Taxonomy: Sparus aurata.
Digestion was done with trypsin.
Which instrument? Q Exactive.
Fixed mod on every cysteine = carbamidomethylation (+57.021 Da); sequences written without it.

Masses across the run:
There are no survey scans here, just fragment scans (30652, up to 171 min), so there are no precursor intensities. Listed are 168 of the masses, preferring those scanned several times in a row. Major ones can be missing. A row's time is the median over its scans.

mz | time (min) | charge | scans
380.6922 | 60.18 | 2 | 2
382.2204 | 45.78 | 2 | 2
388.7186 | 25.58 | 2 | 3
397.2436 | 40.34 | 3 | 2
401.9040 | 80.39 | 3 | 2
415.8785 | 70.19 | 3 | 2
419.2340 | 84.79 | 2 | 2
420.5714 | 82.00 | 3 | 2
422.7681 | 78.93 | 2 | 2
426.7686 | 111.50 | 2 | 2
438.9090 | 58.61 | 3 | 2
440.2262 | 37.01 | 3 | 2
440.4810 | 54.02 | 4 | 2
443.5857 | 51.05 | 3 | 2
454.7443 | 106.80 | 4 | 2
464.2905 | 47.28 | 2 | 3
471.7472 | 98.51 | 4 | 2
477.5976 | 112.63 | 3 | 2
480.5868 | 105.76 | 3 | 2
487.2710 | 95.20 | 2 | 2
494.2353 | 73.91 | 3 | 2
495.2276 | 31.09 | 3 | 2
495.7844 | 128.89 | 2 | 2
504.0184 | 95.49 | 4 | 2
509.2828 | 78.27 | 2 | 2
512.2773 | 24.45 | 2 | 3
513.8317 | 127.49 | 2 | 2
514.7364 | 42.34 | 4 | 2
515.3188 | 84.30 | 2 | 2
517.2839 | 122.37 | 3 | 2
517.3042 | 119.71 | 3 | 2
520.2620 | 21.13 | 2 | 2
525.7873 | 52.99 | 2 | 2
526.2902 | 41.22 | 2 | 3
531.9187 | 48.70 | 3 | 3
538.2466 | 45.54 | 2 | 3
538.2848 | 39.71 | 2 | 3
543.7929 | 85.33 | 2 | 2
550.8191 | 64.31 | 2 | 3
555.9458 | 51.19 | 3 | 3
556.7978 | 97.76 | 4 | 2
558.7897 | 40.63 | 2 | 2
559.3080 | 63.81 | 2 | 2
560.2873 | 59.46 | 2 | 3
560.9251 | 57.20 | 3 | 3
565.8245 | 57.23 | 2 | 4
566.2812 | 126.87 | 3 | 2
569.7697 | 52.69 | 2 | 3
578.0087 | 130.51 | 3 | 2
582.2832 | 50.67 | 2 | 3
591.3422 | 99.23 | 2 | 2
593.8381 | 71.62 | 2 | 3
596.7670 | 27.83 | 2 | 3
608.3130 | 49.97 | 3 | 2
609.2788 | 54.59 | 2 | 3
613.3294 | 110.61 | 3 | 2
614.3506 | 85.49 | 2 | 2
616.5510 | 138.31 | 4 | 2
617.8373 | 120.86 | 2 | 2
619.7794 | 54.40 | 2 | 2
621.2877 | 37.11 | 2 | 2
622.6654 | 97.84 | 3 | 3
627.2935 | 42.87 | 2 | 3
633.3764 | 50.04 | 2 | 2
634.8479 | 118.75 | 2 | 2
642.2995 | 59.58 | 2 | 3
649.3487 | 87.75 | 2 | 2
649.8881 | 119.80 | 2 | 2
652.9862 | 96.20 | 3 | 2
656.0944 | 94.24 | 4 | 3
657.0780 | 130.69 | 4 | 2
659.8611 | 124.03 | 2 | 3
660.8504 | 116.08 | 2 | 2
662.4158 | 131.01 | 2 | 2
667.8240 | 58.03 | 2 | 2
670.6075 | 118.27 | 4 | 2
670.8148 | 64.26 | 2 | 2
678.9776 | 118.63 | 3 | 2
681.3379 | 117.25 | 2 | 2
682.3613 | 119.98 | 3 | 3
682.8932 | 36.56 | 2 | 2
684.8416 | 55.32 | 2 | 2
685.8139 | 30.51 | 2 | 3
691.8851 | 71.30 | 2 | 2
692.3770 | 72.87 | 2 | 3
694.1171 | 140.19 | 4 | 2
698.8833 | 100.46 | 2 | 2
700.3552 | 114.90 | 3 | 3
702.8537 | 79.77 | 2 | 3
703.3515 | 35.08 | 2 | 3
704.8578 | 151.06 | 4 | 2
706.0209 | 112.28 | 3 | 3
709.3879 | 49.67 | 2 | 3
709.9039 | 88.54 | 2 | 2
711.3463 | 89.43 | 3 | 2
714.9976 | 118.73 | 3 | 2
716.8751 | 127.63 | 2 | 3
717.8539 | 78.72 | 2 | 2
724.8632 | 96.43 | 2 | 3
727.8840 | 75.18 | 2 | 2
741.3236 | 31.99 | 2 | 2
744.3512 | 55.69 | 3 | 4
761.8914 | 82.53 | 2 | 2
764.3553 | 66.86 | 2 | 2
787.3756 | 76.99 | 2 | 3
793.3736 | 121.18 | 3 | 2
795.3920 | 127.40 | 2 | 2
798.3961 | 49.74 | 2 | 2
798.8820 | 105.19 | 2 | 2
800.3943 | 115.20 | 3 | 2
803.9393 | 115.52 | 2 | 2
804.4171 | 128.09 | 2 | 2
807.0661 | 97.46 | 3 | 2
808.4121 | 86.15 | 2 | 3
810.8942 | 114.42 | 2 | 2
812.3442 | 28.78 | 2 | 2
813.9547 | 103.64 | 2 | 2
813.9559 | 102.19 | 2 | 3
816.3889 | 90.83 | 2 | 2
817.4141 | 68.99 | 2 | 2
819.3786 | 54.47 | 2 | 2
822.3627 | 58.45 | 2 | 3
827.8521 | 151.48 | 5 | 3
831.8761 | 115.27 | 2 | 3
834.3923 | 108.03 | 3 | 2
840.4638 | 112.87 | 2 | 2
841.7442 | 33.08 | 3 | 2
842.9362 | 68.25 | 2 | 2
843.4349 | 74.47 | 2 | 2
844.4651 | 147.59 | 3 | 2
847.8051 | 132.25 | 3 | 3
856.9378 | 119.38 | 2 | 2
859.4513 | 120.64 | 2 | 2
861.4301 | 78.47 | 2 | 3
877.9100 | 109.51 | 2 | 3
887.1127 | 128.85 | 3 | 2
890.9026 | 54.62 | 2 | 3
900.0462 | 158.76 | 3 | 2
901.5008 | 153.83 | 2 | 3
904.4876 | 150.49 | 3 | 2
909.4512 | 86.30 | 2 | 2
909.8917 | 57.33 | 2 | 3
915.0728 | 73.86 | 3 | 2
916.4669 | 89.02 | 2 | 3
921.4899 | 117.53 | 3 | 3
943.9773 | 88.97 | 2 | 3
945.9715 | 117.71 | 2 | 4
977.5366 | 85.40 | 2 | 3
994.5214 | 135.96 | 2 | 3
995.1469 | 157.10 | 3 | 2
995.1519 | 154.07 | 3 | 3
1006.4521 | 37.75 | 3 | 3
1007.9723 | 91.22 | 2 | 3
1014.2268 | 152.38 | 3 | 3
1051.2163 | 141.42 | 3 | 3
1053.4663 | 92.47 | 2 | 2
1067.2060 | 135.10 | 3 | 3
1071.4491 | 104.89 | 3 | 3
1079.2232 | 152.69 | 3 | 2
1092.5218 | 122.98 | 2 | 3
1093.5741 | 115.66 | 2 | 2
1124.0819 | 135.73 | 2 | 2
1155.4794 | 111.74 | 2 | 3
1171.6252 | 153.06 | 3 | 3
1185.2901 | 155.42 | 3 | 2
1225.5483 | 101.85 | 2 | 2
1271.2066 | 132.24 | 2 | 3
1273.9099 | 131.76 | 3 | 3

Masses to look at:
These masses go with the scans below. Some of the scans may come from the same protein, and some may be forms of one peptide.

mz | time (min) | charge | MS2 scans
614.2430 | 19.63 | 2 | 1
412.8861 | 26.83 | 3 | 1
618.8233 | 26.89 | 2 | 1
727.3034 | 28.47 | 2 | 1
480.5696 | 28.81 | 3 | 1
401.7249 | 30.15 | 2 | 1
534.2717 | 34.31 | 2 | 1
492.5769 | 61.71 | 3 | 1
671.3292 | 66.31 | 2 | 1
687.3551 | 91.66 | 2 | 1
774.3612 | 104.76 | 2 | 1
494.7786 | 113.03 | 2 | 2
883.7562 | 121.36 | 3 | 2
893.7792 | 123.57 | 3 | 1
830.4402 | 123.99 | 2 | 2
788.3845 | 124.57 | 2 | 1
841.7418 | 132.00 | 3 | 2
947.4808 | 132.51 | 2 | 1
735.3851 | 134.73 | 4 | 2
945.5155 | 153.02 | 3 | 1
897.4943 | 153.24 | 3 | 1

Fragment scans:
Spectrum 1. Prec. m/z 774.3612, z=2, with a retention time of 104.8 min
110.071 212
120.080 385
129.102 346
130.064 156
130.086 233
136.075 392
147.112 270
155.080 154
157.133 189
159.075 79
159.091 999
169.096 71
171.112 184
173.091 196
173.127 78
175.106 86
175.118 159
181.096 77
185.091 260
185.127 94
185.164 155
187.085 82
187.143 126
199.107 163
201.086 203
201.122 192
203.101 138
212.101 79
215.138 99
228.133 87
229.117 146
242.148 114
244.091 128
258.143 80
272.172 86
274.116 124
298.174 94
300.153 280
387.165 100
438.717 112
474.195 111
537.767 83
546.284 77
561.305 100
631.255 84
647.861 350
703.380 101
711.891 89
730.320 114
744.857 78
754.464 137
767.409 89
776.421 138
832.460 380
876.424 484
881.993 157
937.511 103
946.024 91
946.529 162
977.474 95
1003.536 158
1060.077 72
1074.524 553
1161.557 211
Peptide: AEWSPTPMCELVK (high)
Source protein: Sushi domain-containing protein (A0A671VW49)
Assigned peaks:
y1-H2O 129.10
y1-NH3 130.09
y1 147.11
imm(W) 159.09
a2 173.09
b2 201.09
b3 387.17
y7 2+ 438.72
b4 474.20
y9 2+ 537.77
PMCEL internal 631.26
PMCELV internal 730.32
y7 876.42
y8 977.47
y9 1074.52
y10 1161.56

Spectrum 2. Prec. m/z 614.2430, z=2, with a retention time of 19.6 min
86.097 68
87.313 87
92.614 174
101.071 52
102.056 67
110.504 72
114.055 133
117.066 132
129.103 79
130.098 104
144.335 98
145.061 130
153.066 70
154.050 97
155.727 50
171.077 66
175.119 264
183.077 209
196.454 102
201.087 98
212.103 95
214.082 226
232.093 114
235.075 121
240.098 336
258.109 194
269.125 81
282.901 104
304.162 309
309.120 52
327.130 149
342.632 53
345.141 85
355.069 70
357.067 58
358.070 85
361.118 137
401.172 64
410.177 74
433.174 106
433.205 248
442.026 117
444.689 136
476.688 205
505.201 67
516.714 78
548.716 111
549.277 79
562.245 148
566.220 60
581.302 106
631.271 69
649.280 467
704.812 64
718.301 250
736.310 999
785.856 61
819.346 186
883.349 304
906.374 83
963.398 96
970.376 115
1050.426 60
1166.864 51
Peptide: (ac)-ASGSM(ox)SSEEER (very high)
Source protein: cAMP-dependent protein kinase type I-alpha regulatory subunit (PRKAR1A, A0A671UCD8)
Assigned peaks:
imm(E) 102.06
b1 114.06
SG-CO internal 117.07
SG internal 145.06
y1 175.12
b2-H2O 183.08
b2 201.09
SGS-H2O internal 214.08
SGS internal 232.09
SM(ox) internal 235.08
b3-H2O 240.10
b3 258.11
y2 304.16
b4-H2O 327.13
b4 345.14
y7-H2O 2+ 433.17
y3 433.21
y8-H2O 2+ 476.69
y9-H2O 2+ 505.20
y10-H2O 2+ 548.72
y4 562.25
y5-H2O 631.27
y5 649.28
y6-H2O 718.30
y6 736.31
y7-CH4SO 819.35
y7 883.35
y9-CH4SO 963.40
y8 970.38

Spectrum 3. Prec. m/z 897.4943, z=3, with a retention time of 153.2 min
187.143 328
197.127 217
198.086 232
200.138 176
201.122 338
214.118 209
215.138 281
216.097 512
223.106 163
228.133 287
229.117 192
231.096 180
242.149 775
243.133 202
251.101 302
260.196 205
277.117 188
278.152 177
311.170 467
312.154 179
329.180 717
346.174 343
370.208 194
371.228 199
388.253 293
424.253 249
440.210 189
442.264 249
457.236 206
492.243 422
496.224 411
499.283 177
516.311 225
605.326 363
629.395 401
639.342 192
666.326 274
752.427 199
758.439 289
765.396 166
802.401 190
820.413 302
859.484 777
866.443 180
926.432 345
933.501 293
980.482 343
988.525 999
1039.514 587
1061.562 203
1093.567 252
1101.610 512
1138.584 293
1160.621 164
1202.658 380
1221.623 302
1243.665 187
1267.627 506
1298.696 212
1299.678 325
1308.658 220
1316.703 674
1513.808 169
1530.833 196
Peptide: YSLQLSQLQVTINTLETELQQLK (very high)
Source protein: Keratin 99 (LOC115581206, A0A671TU92) (or a close relative)
Assigned peaks:
TI-CO internal 187.14
TI-H2O internal 197.13
SQ-H2O internal 198.09
QV-CO internal 200.14
SL internal 201.12
TI internal 215.14
SQ internal 216.10
a2 223.11
QV internal 228.13
ET internal 231.10
LQ internal 242.15
LE internal 243.13
b2 251.10
y2 260.20
SLQ-H2O internal 311.17
SLQ internal 329.18
b3-H2O 346.17
QLQ internal 370.21
y3-NH3 371.23
y3 388.25
SLQL internal 442.26
QLSQ internal 457.24
b4 492.24
y4-NH3 499.28
y4 516.31
b5 605.33
y5 629.40
y6 758.44
b7-H2O 802.40
b7 820.41
y7 859.48
b8 933.50
y8 988.53
b9 1061.56
y9 1101.61
b10 1160.62
y10 1202.66
b11-H2O 1243.67
y11-H2O 1298.70
y11-NH3 1299.68
y11 1316.70
y13-NH3 1513.81
y13 1530.83
Looks chimeric with: FEALAAHDALVELSGALNTVAVSMMK [z=3] - b2 277.12, y2 278.15, y4 496.22, y6 666.33, y7 765.40, y8 866.44, b9 926.43, y9 980.48, b10 1039.51, y10 1093.57, b11 1138.58, y12 1221.62, b12 1267.63, y13 1308.66

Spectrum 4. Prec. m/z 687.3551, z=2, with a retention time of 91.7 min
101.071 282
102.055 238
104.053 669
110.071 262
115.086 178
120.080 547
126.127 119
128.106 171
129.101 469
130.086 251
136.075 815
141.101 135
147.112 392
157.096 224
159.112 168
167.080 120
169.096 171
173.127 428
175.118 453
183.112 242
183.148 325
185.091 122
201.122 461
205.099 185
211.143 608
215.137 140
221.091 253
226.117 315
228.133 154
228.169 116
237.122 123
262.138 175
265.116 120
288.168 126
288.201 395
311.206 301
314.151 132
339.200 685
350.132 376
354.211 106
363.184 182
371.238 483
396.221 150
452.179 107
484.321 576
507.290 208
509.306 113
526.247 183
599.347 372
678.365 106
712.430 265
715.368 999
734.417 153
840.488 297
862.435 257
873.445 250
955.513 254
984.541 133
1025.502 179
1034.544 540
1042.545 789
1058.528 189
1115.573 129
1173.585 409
Peptide: VTMSDQLDLPVR (very high)
Source protein: Importin 7 (IPO7, A0A671WA35)
Assigned peaks:
imm(Q) 101.07
imm(M) 104.05
a2 173.13
y1 175.12
b2-H2O 183.11
b2 201.12
b3-H2O 314.15
y3-NH3 354.21
y3 371.24
y4 484.32
y5 599.35
y6 712.43
y7 840.49
y8 955.51
y9 1042.55
y10 1173.59

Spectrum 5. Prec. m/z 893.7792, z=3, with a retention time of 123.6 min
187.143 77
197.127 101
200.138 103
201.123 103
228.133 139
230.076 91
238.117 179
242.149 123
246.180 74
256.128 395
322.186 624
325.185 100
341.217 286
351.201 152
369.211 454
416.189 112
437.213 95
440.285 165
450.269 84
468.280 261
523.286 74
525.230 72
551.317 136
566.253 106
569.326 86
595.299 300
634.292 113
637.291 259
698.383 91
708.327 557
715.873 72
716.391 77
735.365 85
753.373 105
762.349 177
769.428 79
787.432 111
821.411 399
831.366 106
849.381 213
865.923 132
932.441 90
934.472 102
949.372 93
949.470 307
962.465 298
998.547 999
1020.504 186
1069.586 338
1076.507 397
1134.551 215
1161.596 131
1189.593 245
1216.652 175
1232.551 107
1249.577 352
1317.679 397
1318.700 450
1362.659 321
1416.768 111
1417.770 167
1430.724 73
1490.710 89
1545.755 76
Peptide: RFSENQSLNLQIDNAQLAAEDFR (very high)
Source protein: Keratin 99 (LOC115581206, A0A671TU92) (or a close relative)
Assigned peaks:
LN-CO internal 200.14
SL internal 201.12
LN internal 228.13
DN internal 230.08
LQ internal 242.15
y2 322.19
LNL internal 341.22
b7-H2O 2+ 416.19
y3 437.21
y4 566.25
b10 2+ 595.30
b5 634.29
y5 637.29
y6 708.33
b12 2+ 715.87
b6 762.35
y7 821.41
b7-H2O 831.37
b7 849.38
b15 2+ 865.92
y8-NH3 932.44
a8 934.47
y8 949.47
b8 962.47
y9 1020.50
b9 1076.51
y10 1134.55
a10 1161.60
b10 1189.59
y11-NH3 1232.55
y11 1249.58
y12 1362.66
b12 1430.72
y13 1490.71
b13 1545.76

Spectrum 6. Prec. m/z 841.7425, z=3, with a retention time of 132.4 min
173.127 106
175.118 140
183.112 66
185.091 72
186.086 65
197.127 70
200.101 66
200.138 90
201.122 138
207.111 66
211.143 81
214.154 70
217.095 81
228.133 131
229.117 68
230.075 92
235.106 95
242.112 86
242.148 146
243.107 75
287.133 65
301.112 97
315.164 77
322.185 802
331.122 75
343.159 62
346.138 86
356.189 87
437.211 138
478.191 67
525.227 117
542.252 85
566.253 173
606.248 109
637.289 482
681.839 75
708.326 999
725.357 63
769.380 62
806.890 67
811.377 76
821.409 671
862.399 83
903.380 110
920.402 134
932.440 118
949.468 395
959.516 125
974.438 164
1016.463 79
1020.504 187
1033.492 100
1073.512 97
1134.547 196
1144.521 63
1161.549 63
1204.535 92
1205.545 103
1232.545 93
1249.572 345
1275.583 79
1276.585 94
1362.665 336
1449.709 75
Against scan 5, this peptide measures about 156.11 Da lighter. The peaks in common include scan 5's y5, y6, y7, y8, y9, y10, y11 and y12. Shifted by that mass: scan 5's b5 to 478.19 (b4 here), b6 to 606.25 (b5 here), b9 to 920.40 (b8 here), b10 to 1033.49 (b9 here).
Peptide: FSENQSLNLQIDNAQLAAEDFR (very high)
Source protein: Keratin 99 (LOC115581206, A0A671TU92) (or a close relative)
Assigned peaks:
SL-CO internal 173.13
y1 175.12
SL-H2O internal 183.11
NA internal 186.09
AQ internal 200.10
LN-CO internal 200.14
SL internal 201.12
a2 207.11
LQ-CO internal 214.15
b2-H2O 217.10
LN internal 228.13
ID internal 229.12
DN internal 230.08
b2 235.11
LQ internal 242.15
NQ internal 243.11
DNA internal 301.11
SLN internal 315.16
y2 322.19
SEN internal 331.12
IDN internal 343.16
b3-H2O 346.14
NLQ internal 356.19
y3 437.21
b4 478.19
y4 566.25
b5 606.25
y5 637.29
y6 708.33
y7 821.41
b8-NH3 903.38
b8 920.40
y8-NH3 932.44
y8 949.47
b9-NH3 1016.46
y9 1020.50
b9 1033.49
y10 1134.55
b10-NH3 1144.52
b10 1161.55
y11-NH3 1232.55
y11 1249.57
y12 1362.67

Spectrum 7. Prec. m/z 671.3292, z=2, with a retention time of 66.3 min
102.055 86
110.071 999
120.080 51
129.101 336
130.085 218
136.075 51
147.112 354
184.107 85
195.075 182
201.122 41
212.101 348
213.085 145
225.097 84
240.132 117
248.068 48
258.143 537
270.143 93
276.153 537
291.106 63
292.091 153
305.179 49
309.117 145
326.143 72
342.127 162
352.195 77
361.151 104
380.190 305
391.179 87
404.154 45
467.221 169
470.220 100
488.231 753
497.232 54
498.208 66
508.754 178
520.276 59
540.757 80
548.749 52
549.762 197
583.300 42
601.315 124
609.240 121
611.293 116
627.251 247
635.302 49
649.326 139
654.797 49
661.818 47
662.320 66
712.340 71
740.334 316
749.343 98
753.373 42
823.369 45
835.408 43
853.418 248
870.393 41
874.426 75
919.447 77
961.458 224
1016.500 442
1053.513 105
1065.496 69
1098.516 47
Peptide: NPNPGLNDMLEK (very high)
Source protein: Chloride intracellular channel protein 2 (CLIC3, A0A671W8S0)
Assigned peaks:
imm(E) 102.06
y1-H2O 129.10
y1-NH3 130.09
y1 147.11
a2 184.11
b2-NH3 195.08
b2 212.10
y2-H2O 258.14
y2 276.15
b3-NH3 309.12
b3 326.14
PGLND internal 497.23
y9 2+ 508.75
y4 520.28
y5 635.30
parent-H2O 2+ 662.32
y6 749.34
y8 919.45
y9 1016.50

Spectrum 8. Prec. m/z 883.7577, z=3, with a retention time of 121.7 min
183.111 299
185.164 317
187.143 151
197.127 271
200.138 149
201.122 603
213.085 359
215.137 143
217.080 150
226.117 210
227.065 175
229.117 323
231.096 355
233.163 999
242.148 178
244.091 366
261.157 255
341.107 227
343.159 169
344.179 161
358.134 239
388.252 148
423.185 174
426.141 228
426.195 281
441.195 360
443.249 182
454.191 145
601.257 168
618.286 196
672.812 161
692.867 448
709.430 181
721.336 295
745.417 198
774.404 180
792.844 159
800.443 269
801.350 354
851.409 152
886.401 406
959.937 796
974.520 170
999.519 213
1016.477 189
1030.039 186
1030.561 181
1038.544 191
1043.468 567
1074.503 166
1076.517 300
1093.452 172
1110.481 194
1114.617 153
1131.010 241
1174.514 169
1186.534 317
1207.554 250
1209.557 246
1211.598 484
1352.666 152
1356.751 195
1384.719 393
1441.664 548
Peptide: FIQDNIFGICPHMTDDNKDQLK (high)
Source protein: Protein disulfide-isomerase (PDIA3, A0A671XUZ4)
Assigned peaks:
a2 233.16
b2 261.16
DNI internal 343.16
QDN internal 358.13
y3 388.25
b5-NH3 601.26
b5 618.29
y11 2+ 672.81
y12 2+ 721.34
y6 745.42
y13-NH3 2+ 792.84
y13 2+ 801.35
y15 2+ 886.40
y16 2+ 959.94
y17 2+ 1016.48
y9 1076.52
y19 2+ 1131.01
y10 1207.55
y12 1441.66

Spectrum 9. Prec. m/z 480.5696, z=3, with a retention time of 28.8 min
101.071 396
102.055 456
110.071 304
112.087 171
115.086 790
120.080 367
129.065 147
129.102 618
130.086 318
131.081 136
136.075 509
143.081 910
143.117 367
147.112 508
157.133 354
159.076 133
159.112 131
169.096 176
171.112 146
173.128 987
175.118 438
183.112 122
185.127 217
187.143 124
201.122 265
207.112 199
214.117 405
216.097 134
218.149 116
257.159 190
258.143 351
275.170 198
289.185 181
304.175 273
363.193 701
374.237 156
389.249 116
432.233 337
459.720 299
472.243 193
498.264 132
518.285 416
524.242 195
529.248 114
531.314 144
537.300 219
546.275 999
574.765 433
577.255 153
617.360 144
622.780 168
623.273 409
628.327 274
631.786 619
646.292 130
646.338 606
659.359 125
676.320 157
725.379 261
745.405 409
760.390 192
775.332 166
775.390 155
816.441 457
Peptide: SLRECEQYVQK (very high)
Source protein: cAMP-dependent protein kinase type I-alpha regulatory subunit (PRKAR1A, A0A671UCD8)
Assigned peaks:
imm(Q) 101.07
imm(E) 102.06
imm(R-NH3) 112.09
y1-H2O 129.10
y1-NH3 130.09
imm(Y) 136.08
y1 147.11
a2 173.13
b2-H2O 183.11
b2 201.12
y2-H2O 257.16
y2-NH3 258.14
y2 275.17
y3 374.24
y4 537.30
b5 646.29
b6 775.33
Looks chimeric with: AAAVDEIAAK [z=2] - b2 143.08, b3 214.12, y2 218.15, y3 289.19, y5 531.31, y6 646.34, y7 745.41, y8 816.44

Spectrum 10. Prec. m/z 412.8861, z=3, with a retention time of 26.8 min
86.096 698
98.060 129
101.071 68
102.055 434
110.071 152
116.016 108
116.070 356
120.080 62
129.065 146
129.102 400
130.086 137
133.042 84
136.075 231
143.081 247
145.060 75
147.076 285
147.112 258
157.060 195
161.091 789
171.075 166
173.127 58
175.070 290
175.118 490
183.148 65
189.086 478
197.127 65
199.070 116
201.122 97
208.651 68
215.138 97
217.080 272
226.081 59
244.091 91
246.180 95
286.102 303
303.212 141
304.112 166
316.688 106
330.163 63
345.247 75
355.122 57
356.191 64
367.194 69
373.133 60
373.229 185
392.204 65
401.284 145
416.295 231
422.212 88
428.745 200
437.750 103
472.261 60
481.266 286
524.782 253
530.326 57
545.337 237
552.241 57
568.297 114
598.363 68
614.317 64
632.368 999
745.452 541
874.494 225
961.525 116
Peptide: TSSSELSELKR (very high)
Source protein: Keratin 99 (LOC115581206, A0A671TU92) (or a close relative)
Assigned peaks:
imm(L/I) 86.10
imm(E) 102.06
SS-CO internal 147.08
SS-H2O internal 157.06
a2 161.09
b2-H2O 171.08
LS-CO internal 173.13
SS internal 175.07
y1 175.12
b2 189.09
SE-H2O internal 199.07
LS internal 201.12
y3 2+ 208.65
SE internal 217.08
SSE-H2O internal 286.10
y2 303.21
SSE internal 304.11
y5 2+ 316.69
SEL internal 330.16
y6 2+ 373.23
y3 416.30
y7-H2O 2+ 428.75
y7 2+ 437.75
y8-H2O 2+ 472.26
y8 2+ 481.27
y9 2+ 524.78
y4 545.34
y10 2+ 568.30
y5 632.37
y6 745.45
y7 874.49
y8 961.53

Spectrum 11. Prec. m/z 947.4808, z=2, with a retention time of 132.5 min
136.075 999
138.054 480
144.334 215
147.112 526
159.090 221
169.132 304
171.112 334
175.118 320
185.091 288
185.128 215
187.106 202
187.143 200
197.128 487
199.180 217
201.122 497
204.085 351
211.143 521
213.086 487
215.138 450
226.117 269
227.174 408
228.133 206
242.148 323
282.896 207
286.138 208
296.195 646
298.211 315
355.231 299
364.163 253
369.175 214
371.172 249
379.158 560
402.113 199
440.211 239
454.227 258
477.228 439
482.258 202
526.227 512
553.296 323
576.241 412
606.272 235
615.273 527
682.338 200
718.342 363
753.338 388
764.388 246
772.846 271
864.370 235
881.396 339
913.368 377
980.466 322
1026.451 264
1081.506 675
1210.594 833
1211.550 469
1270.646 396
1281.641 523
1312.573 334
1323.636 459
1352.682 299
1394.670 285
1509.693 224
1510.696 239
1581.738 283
Peptide: LTVADALETVQFEDSQK (high)
Source protein: cAMP-dependent protein kinase type I-alpha regulatory subunit (PRKAR1A, A0A671UCD8)
Assigned peaks:
y1 147.11
a2 187.14
b2-H2O 197.13
b2 215.14
VAD internal 286.14
b3-H2O 296.20
y4 477.23
b5-H2O 482.26
b6-H2O 553.30
y5 606.27
y6 753.34
y7-NH3 864.37
y7 881.40
y8 980.47
y9 1081.51
y11 1323.64
y12 1394.67
y13 1509.69
y13 M+1 1510.70

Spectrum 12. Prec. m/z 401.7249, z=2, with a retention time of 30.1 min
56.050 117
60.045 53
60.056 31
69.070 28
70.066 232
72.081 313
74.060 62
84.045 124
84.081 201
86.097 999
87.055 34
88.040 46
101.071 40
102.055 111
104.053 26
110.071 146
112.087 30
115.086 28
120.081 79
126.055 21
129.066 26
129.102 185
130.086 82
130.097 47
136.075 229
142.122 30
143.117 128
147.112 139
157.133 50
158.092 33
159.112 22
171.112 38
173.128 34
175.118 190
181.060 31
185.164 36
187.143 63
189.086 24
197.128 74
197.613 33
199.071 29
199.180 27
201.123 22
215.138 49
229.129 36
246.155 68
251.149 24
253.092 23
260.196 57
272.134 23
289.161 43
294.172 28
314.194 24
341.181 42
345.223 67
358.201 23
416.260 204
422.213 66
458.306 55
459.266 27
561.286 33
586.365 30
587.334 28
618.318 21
Peptide: ESGIGLAR (very high)
Source protein: Ras-related protein Rap-1b (rap1b, A0A671W9H3)
Assigned peaks:
imm(S) 60.05
imm(E-H2O) 84.05
imm(L/I) 86.10
a1 102.06
imm(R-NH3) 112.09
y1-NH3 158.09
y1 175.12
a2 189.09
b2-H2O 199.07
y2-NH3 229.13
y2 246.16
y4 416.26
y6 586.37

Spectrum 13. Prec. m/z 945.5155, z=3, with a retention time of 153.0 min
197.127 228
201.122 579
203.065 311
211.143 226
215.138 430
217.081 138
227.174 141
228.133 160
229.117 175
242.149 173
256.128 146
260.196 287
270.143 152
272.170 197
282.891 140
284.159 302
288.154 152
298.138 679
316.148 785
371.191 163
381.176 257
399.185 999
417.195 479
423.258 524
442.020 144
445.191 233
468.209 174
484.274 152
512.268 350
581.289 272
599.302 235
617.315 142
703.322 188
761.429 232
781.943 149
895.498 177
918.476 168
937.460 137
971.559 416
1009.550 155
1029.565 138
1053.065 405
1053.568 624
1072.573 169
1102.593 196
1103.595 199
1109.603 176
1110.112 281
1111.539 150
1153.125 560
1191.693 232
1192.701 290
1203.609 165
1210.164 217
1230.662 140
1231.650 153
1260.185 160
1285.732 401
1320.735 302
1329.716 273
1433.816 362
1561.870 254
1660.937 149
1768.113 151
Peptide: DSLTLSISDLEVQIEGLKEELVYLK (very high)
Source protein: Keratin 99 (LOC115581206, A0A671TU92) (or a close relative)
Assigned peaks:
LT-H2O internal 197.13
SL internal 201.12
b2 203.07
LT internal 215.14
VQ internal 228.13
DL internal 229.12
QI internal 242.15
y2 260.20
a3 288.15
b3-H2O 298.14
b3 316.15
QIE internal 371.19
b4-H2O 399.19
b4 417.20
y3 423.26
SDLE internal 445.19
b5-H2O 512.27
b6-H2O 599.30
b6 617.32
y15 2+ 895.50
y17 2+ 1009.55
y18 2+ 1053.07
y18 2+ M+1 1053.57
y19 2+ 1109.60
y19 2+ M+1 1110.11
y20 2+ 1153.13
y10 1191.69
y10 M+1 1192.70
y22 2+ 1260.19
y11 1320.74
y12 1433.82
y13 1561.87
y14 1660.94

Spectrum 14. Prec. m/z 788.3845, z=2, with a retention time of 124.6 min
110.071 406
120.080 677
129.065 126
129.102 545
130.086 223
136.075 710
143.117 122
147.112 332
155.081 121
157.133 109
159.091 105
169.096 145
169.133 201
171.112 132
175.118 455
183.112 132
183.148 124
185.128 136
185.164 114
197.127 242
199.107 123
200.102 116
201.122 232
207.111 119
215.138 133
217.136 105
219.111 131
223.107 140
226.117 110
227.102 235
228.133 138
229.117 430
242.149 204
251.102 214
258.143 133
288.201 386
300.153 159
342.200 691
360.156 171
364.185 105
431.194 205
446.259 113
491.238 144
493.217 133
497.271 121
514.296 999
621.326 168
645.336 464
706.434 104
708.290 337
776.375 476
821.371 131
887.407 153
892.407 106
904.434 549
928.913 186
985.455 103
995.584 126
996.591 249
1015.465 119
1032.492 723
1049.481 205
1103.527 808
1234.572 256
Peptide: LDLMAQQMMPEIR (very high)
Source protein: ATPase H+ transporting V1 subunit E1b (atp6v1e1b, A0A671VVI6)
Assigned peaks:
y1 175.12
PE-CO internal 199.11
AQ internal 200.10
a2 201.12
PE internal 227.10
b2 229.12
y2 288.20
b3 342.20
DLM internal 360.16
DLMA internal 431.19
y4-NH3 497.27
y4 514.30
y5 645.34
y6 776.38
y7-NH3 887.41
y7 904.43
y8-NH3 1015.47
y8 1032.49
y9 1103.53
y10 1234.57

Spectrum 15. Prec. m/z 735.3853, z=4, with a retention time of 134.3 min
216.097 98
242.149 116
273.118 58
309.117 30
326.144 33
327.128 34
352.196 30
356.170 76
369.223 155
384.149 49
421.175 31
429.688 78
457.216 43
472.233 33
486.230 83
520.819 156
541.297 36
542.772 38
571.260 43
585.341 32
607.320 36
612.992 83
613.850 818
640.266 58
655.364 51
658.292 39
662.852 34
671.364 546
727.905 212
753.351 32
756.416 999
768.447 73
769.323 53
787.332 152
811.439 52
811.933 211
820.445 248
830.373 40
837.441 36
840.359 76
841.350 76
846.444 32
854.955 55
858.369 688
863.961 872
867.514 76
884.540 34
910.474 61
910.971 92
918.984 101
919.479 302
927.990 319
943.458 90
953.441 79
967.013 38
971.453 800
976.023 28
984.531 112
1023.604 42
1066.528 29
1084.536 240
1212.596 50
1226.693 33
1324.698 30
Peptide: FAHTNSEALLQSQGIDGEGVVLFRPPR (very high)
Source protein: Protein disulfide-isomerase (PDIA3, A0A671XUZ4)
Assigned peaks:
TN internal 216.10
LQ internal 242.15
SQG internal 273.12
y3-NH3 352.20
b3 356.17
y3 369.22
b8-NH3 2+ 421.18
b8 2+ 429.69
b4 457.22
b9 2+ 486.23
y9 2+ 520.82
b10 2+ 542.77
b5 571.26
y10 2+ 585.34
y11 2+ 613.85
y5-NH3 655.36
b6 658.29
y12-NH3 2+ 662.85
y12 2+ 671.36
y13 2+ 727.91
y14 2+ 756.42
y6-NH3 768.45
b7-H2O 769.32
b7 787.33
y15-H2O 2+ 811.44
y15-NH3 2+ 811.93
y15 2+ 820.45
a8 830.37
b8-H2O 840.36
b8-NH3 841.35
y16-H2O 2+ 854.96
b8 858.37
y16 2+ 863.96
y7-NH3 867.51
y7 884.54
y17-H2O 2+ 918.98
y17-NH3 2+ 919.48
y17 2+ 927.99
a9 943.46
b9-H2O 953.44
b9 971.45
y18-NH3 2+ 976.02
y18 2+ 984.53
y9-NH3 1023.60
b10-H2O 1066.53
b10 1084.54
b11 1212.60
y11 1226.69
y12-NH3 1324.70

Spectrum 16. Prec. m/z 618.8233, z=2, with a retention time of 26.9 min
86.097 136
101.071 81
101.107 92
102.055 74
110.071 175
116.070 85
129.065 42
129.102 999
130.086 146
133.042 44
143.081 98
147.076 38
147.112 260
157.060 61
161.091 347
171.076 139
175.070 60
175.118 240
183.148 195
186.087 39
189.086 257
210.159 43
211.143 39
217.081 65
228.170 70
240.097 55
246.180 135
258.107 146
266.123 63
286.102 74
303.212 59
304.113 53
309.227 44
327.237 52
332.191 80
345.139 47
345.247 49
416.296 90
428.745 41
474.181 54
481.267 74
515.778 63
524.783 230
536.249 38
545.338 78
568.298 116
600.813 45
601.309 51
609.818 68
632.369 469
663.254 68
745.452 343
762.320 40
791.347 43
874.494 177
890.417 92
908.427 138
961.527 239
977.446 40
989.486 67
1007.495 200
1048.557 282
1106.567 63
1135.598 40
The same neutral mass as scan 10, at another charge and at about the same time. Shared peaks include that scan's y4, y5, y6, y7, y8, y8 2+, y9 2+ and y10 2+.
Peptide: TSSSELSELKR (very high)
Source protein: Keratin 99 (LOC115581206, A0A671TU92) (or a close relative)
Assigned peaks:
imm(L/I) 86.10
imm(K) 101.11
imm(E) 102.06
SS-CO internal 147.08
SS-H2O internal 157.06
a2 161.09
b2-H2O 171.08
SS internal 175.07
y1 175.12
b2 189.09
SE internal 217.08
b3-H2O 258.11
SSE-H2O internal 286.10
y2 303.21
SSE internal 304.11
b4-H2O 345.14
y3 416.30
y7-H2O 2+ 428.75
b5-H2O 474.18
y8 2+ 481.27
y9-H2O 2+ 515.78
y9 2+ 524.78
y4 545.34
y10 2+ 568.30
parent-H2O 2+ 609.82
y5 632.37
y6 745.45
y7 874.49
y8 961.53
y9 1048.56
y10 1135.60
Looks chimeric with: KVVGCSCVVVK [z=2] - y1 147.11, b2 228.17, y2 246.18, b3 327.24, y3 345.25, b7 791.35, b8 890.42, y8 908.43, b9 989.49, y9 1007.50, y10 1106.57

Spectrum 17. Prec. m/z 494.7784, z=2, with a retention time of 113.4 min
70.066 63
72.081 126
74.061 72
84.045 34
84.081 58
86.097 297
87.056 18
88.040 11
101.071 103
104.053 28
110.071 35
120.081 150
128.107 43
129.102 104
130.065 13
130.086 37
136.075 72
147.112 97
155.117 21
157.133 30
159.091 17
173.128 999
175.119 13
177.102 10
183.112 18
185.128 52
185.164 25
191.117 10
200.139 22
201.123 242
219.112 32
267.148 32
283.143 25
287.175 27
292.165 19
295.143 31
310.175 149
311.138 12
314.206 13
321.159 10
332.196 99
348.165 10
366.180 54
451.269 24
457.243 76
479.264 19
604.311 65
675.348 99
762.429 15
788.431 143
Peptide: ISHYIVEK (very low)
Source protein: Fibronectin type-III domain-containing protein (A0A671TUY2), if the peptide is right
Assigned peaks:
imm(V) 72.08
imm(E-H2O) 84.05
imm(K-NH3) 84.08
imm(L/I) 86.10
imm(H) 110.07
y1-H2O 129.10
y1-NH3 130.09
imm(Y) 136.08
y1 147.11
a2 173.13
b2-H2O 183.11
b2 201.12
y6 788.43

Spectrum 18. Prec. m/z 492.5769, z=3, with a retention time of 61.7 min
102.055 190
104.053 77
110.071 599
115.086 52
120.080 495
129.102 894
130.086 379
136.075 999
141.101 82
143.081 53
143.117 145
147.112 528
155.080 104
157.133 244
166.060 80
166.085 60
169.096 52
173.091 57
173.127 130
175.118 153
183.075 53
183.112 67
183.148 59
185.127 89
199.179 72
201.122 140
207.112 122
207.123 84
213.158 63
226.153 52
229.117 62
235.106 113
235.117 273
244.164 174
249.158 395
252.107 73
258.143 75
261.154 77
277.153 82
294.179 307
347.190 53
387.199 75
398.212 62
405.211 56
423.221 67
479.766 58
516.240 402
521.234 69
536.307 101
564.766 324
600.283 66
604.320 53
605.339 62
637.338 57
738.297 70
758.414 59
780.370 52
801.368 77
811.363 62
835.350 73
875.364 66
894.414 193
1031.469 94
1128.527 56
Peptide: LYAPHNDEIEFK (very high)
Source protein: Sushi domain-containing protein (A0A671VW49)
Assigned peaks:
imm(E) 102.06
imm(H) 110.07
imm(F) 120.08
y1-H2O 129.10
y1-NH3 130.09
imm(Y) 136.08
AP-CO internal 141.10
y1 147.11
AP internal 169.10
YA-CO internal 207.11
PH-CO internal 207.12
YA internal 235.11
PH internal 235.12
a2 249.16
HN internal 252.11
b2 277.15
y2 294.18
y3-H2O 405.21
y3 423.22
y8 2+ 516.24
y4 536.31
y9 2+ 564.77
y10 2+ 600.28
y6 780.37
b7 811.36
y7 894.41
y8 1031.47
y9 1128.53

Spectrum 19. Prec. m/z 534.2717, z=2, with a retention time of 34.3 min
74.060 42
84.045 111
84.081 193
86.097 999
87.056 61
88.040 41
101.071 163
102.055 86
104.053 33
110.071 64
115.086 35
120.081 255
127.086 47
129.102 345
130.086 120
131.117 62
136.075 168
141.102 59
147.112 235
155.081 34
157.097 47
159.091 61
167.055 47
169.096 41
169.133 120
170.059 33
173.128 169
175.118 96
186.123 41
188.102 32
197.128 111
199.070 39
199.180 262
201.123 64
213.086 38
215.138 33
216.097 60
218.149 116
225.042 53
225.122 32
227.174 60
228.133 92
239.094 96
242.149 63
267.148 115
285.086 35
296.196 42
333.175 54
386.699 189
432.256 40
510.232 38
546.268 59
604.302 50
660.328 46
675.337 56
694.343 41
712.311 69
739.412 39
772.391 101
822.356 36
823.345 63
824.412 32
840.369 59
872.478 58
Peptide: LLQSYEDAK isolated at M+1 (high); or FFPAGDERK isolated at M+1 (very low)
Source protein: Apoptosis inducing factor mitochondria associated 4 (aifm4, A0A671XKV5)
Assigned peaks for the first candidate:
imm(E-H2O) 84.05
imm(K-NH3) 84.08
imm(L/I) 86.10
imm(D) 88.04
imm(Q) 101.07
imm(E) 102.06
y1-H2O 129.10
y1-NH3 130.09
imm(Y) 136.08
y1 147.11
a2 199.18
y2-NH3 201.12
y2 218.15
b2 227.17
y3 333.18
y6 712.31
y7-H2O 822.36
y7-NH3 823.35
y7 840.37

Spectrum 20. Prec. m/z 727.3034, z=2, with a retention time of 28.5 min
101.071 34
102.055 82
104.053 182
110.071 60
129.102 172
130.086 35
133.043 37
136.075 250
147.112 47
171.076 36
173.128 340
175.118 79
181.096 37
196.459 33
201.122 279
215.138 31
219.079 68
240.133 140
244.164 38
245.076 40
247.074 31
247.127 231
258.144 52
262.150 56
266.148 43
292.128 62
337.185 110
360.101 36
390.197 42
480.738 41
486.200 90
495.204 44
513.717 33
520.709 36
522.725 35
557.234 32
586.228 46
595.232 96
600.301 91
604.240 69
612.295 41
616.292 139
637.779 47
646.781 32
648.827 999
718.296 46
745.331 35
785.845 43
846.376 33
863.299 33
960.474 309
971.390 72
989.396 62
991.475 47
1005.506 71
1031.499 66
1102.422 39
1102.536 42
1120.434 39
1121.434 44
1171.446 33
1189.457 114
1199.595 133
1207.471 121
Peptide: EKKEDDEDMSLD (high)
Source protein: ADRM1 26S proteasome ubiquitin receptor (ADRM1, A0A671Z1G5)
Assigned peaks:
a1 102.06
imm(M) 104.05
b2-H2O 240.13
y2 247.13
b2 258.14
EDD internal 360.10
b8-H2O 2+ 486.20
b8 2+ 495.20
b10-H2O 2+ 595.23
b10 2+ 604.24
b5-H2O 612.30
parent-H2O 2+ 718.30
b6 745.33
b8-H2O 971.39
b8 989.40
b9-H2O 1102.42
b9 1120.43
b9 M+1 1121.43
b10-H2O 1189.46
b10 1207.47

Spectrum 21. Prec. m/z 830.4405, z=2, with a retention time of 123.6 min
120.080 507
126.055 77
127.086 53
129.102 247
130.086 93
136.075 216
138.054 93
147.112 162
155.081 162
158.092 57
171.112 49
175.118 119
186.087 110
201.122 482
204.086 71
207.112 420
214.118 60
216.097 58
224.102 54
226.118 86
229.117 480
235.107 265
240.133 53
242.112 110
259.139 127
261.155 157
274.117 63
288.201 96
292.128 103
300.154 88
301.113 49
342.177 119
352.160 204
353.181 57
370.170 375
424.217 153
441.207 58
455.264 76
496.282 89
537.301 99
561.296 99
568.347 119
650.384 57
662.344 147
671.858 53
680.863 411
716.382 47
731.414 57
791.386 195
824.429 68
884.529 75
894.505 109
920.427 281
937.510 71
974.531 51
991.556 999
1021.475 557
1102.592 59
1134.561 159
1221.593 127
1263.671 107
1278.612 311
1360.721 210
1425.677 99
Peptide: DLAPGSQPPFLLYNK (very high)
Source protein: Chloride intracellular channel protein 2 (CLIC3, A0A671W8S0)
Assigned peaks:
imm(F) 120.08
PG-CO internal 127.09
y1-H2O 129.10
y1-NH3 130.09
imm(Y) 136.08
y1 147.11
PG internal 155.08
a2 201.12
SQ internal 216.10
PGS-H2O internal 224.10
QP internal 226.12
b2 229.12
PGS internal 242.11
y2 261.16
b3 300.15
PPF internal 342.18
PGSQ internal 370.17
y3 424.22
PPFL internal 455.26
y8 2+ 496.28
y4 537.30
PPFLL internal 568.35
y5 650.38
y12-H2O 2+ 671.86
y12 2+ 680.86
y13 2+ 716.38
PPFLLY internal 731.41
y7 894.51
y8-NH3 974.53
y8 991.56
y9-NH3 1102.59
y11 1263.67
y12 1360.72
Looks chimeric with: SFFGSLTEETGSELR [z=2] - y1 175.12, b2 235.11, y2 288.20, y5 561.30, y6 662.34, y7 791.39, y8 920.43, y9 1021.48, y10 1134.56, y11 1221.59, y12 1278.61, y13 1425.68

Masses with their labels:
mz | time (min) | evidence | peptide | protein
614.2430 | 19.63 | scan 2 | (ac)-ASGSM(ox)SSEEER | PRKAR1A
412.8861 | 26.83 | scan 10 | TSSSELSELKR | Keratin 99 (A0A671TU92) (or a close relative)
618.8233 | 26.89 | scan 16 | TSSSELSELKR | Keratin 99 (A0A671TU92) (or a close relative)
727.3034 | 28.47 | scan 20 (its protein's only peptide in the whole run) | EKKEDDEDMSLD | ADRM1 (rests on one peptide)
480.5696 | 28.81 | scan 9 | SLRECEQYVQK | PRKAR1A
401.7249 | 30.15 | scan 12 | ESGIGLAR | rap1b
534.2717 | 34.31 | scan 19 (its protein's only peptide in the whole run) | LLQSYEDAK isolated at M+1 | aifm4 (rests on one peptide)
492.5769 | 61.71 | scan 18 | LYAPHNDEIEFK | Sushi domain-containing protein (A0A671VW49)
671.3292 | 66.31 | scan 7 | NPNPGLNDMLEK | CLIC3
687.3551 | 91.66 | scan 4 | VTMSDQLDLPVR | IPO7
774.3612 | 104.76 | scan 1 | AEWSPTPMCELVK | Sushi domain-containing protein (A0A671VW49)
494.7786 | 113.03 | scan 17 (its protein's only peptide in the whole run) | ISHYIVEK (only a guess) | Fibronectin type-III domain-containing protein (A0A671TUY2), if the peptide is right (rests on one peptide)
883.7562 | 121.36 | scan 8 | FIQDNIFGICPHMTDDNKDQLK | PDIA3
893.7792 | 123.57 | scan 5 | RFSENQSLNLQIDNAQLAAEDFR | Keratin 99 (A0A671TU92) (or a close relative)
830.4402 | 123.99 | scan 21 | DLAPGSQPPFLLYNK | CLIC3
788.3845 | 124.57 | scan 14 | LDLMAQQMMPEIR | atp6v1e1b
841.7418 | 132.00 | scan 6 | FSENQSLNLQIDNAQLAAEDFR | Keratin 99 (A0A671TU92) (or a close relative)
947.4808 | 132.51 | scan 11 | LTVADALETVQFEDSQK | PRKAR1A
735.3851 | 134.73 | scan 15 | FAHTNSEALLQSQGIDGEGVVLFRPPR | PDIA3
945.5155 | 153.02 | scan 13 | DSLTLSISDLEVQIEGLKEELVYLK | Keratin 99 (A0A671TU92) (or a close relative)
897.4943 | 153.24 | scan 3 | YSLQLSQLQVTINTLETELQQLK | Keratin 99 (A0A671TU92) (or a close relative)

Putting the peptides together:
- Scans 1 and 18: 2 peptides of Sushi domain-containing protein (A0A671VW49). These scans cover residues 258-270 and 990-1001 of its 1028 residues.
- Scans 2, 9 and 11: 3 peptides of cAMP-dependent protein kinase type I-alpha regulatory subunit (PRKAR1A, A0A671UCD8). These scans cover residues 3-24 and 264-280 of its 380 residues.
- Scans 3, 5, 6, 10, 13 and 16: 5 peptides of Keratin 99 (LOC115581206, A0A671TU92). These scans cover residues 231-253, 278-302, 378-388 and 418-440 of its 524 residues.
- Scans 7 and 21: 2 peptides of Chloride intracellular channel protein 2 (CLIC3, A0A671W8S0). These scans cover residues 56-70 and 119-130 of its 243 residues.
- Scans 8 and 15: 2 peptides of Protein disulfide-isomerase (PDIA3, A0A671XUZ4). These scans cover residues 177-203 and 228-249 of its 504 residues.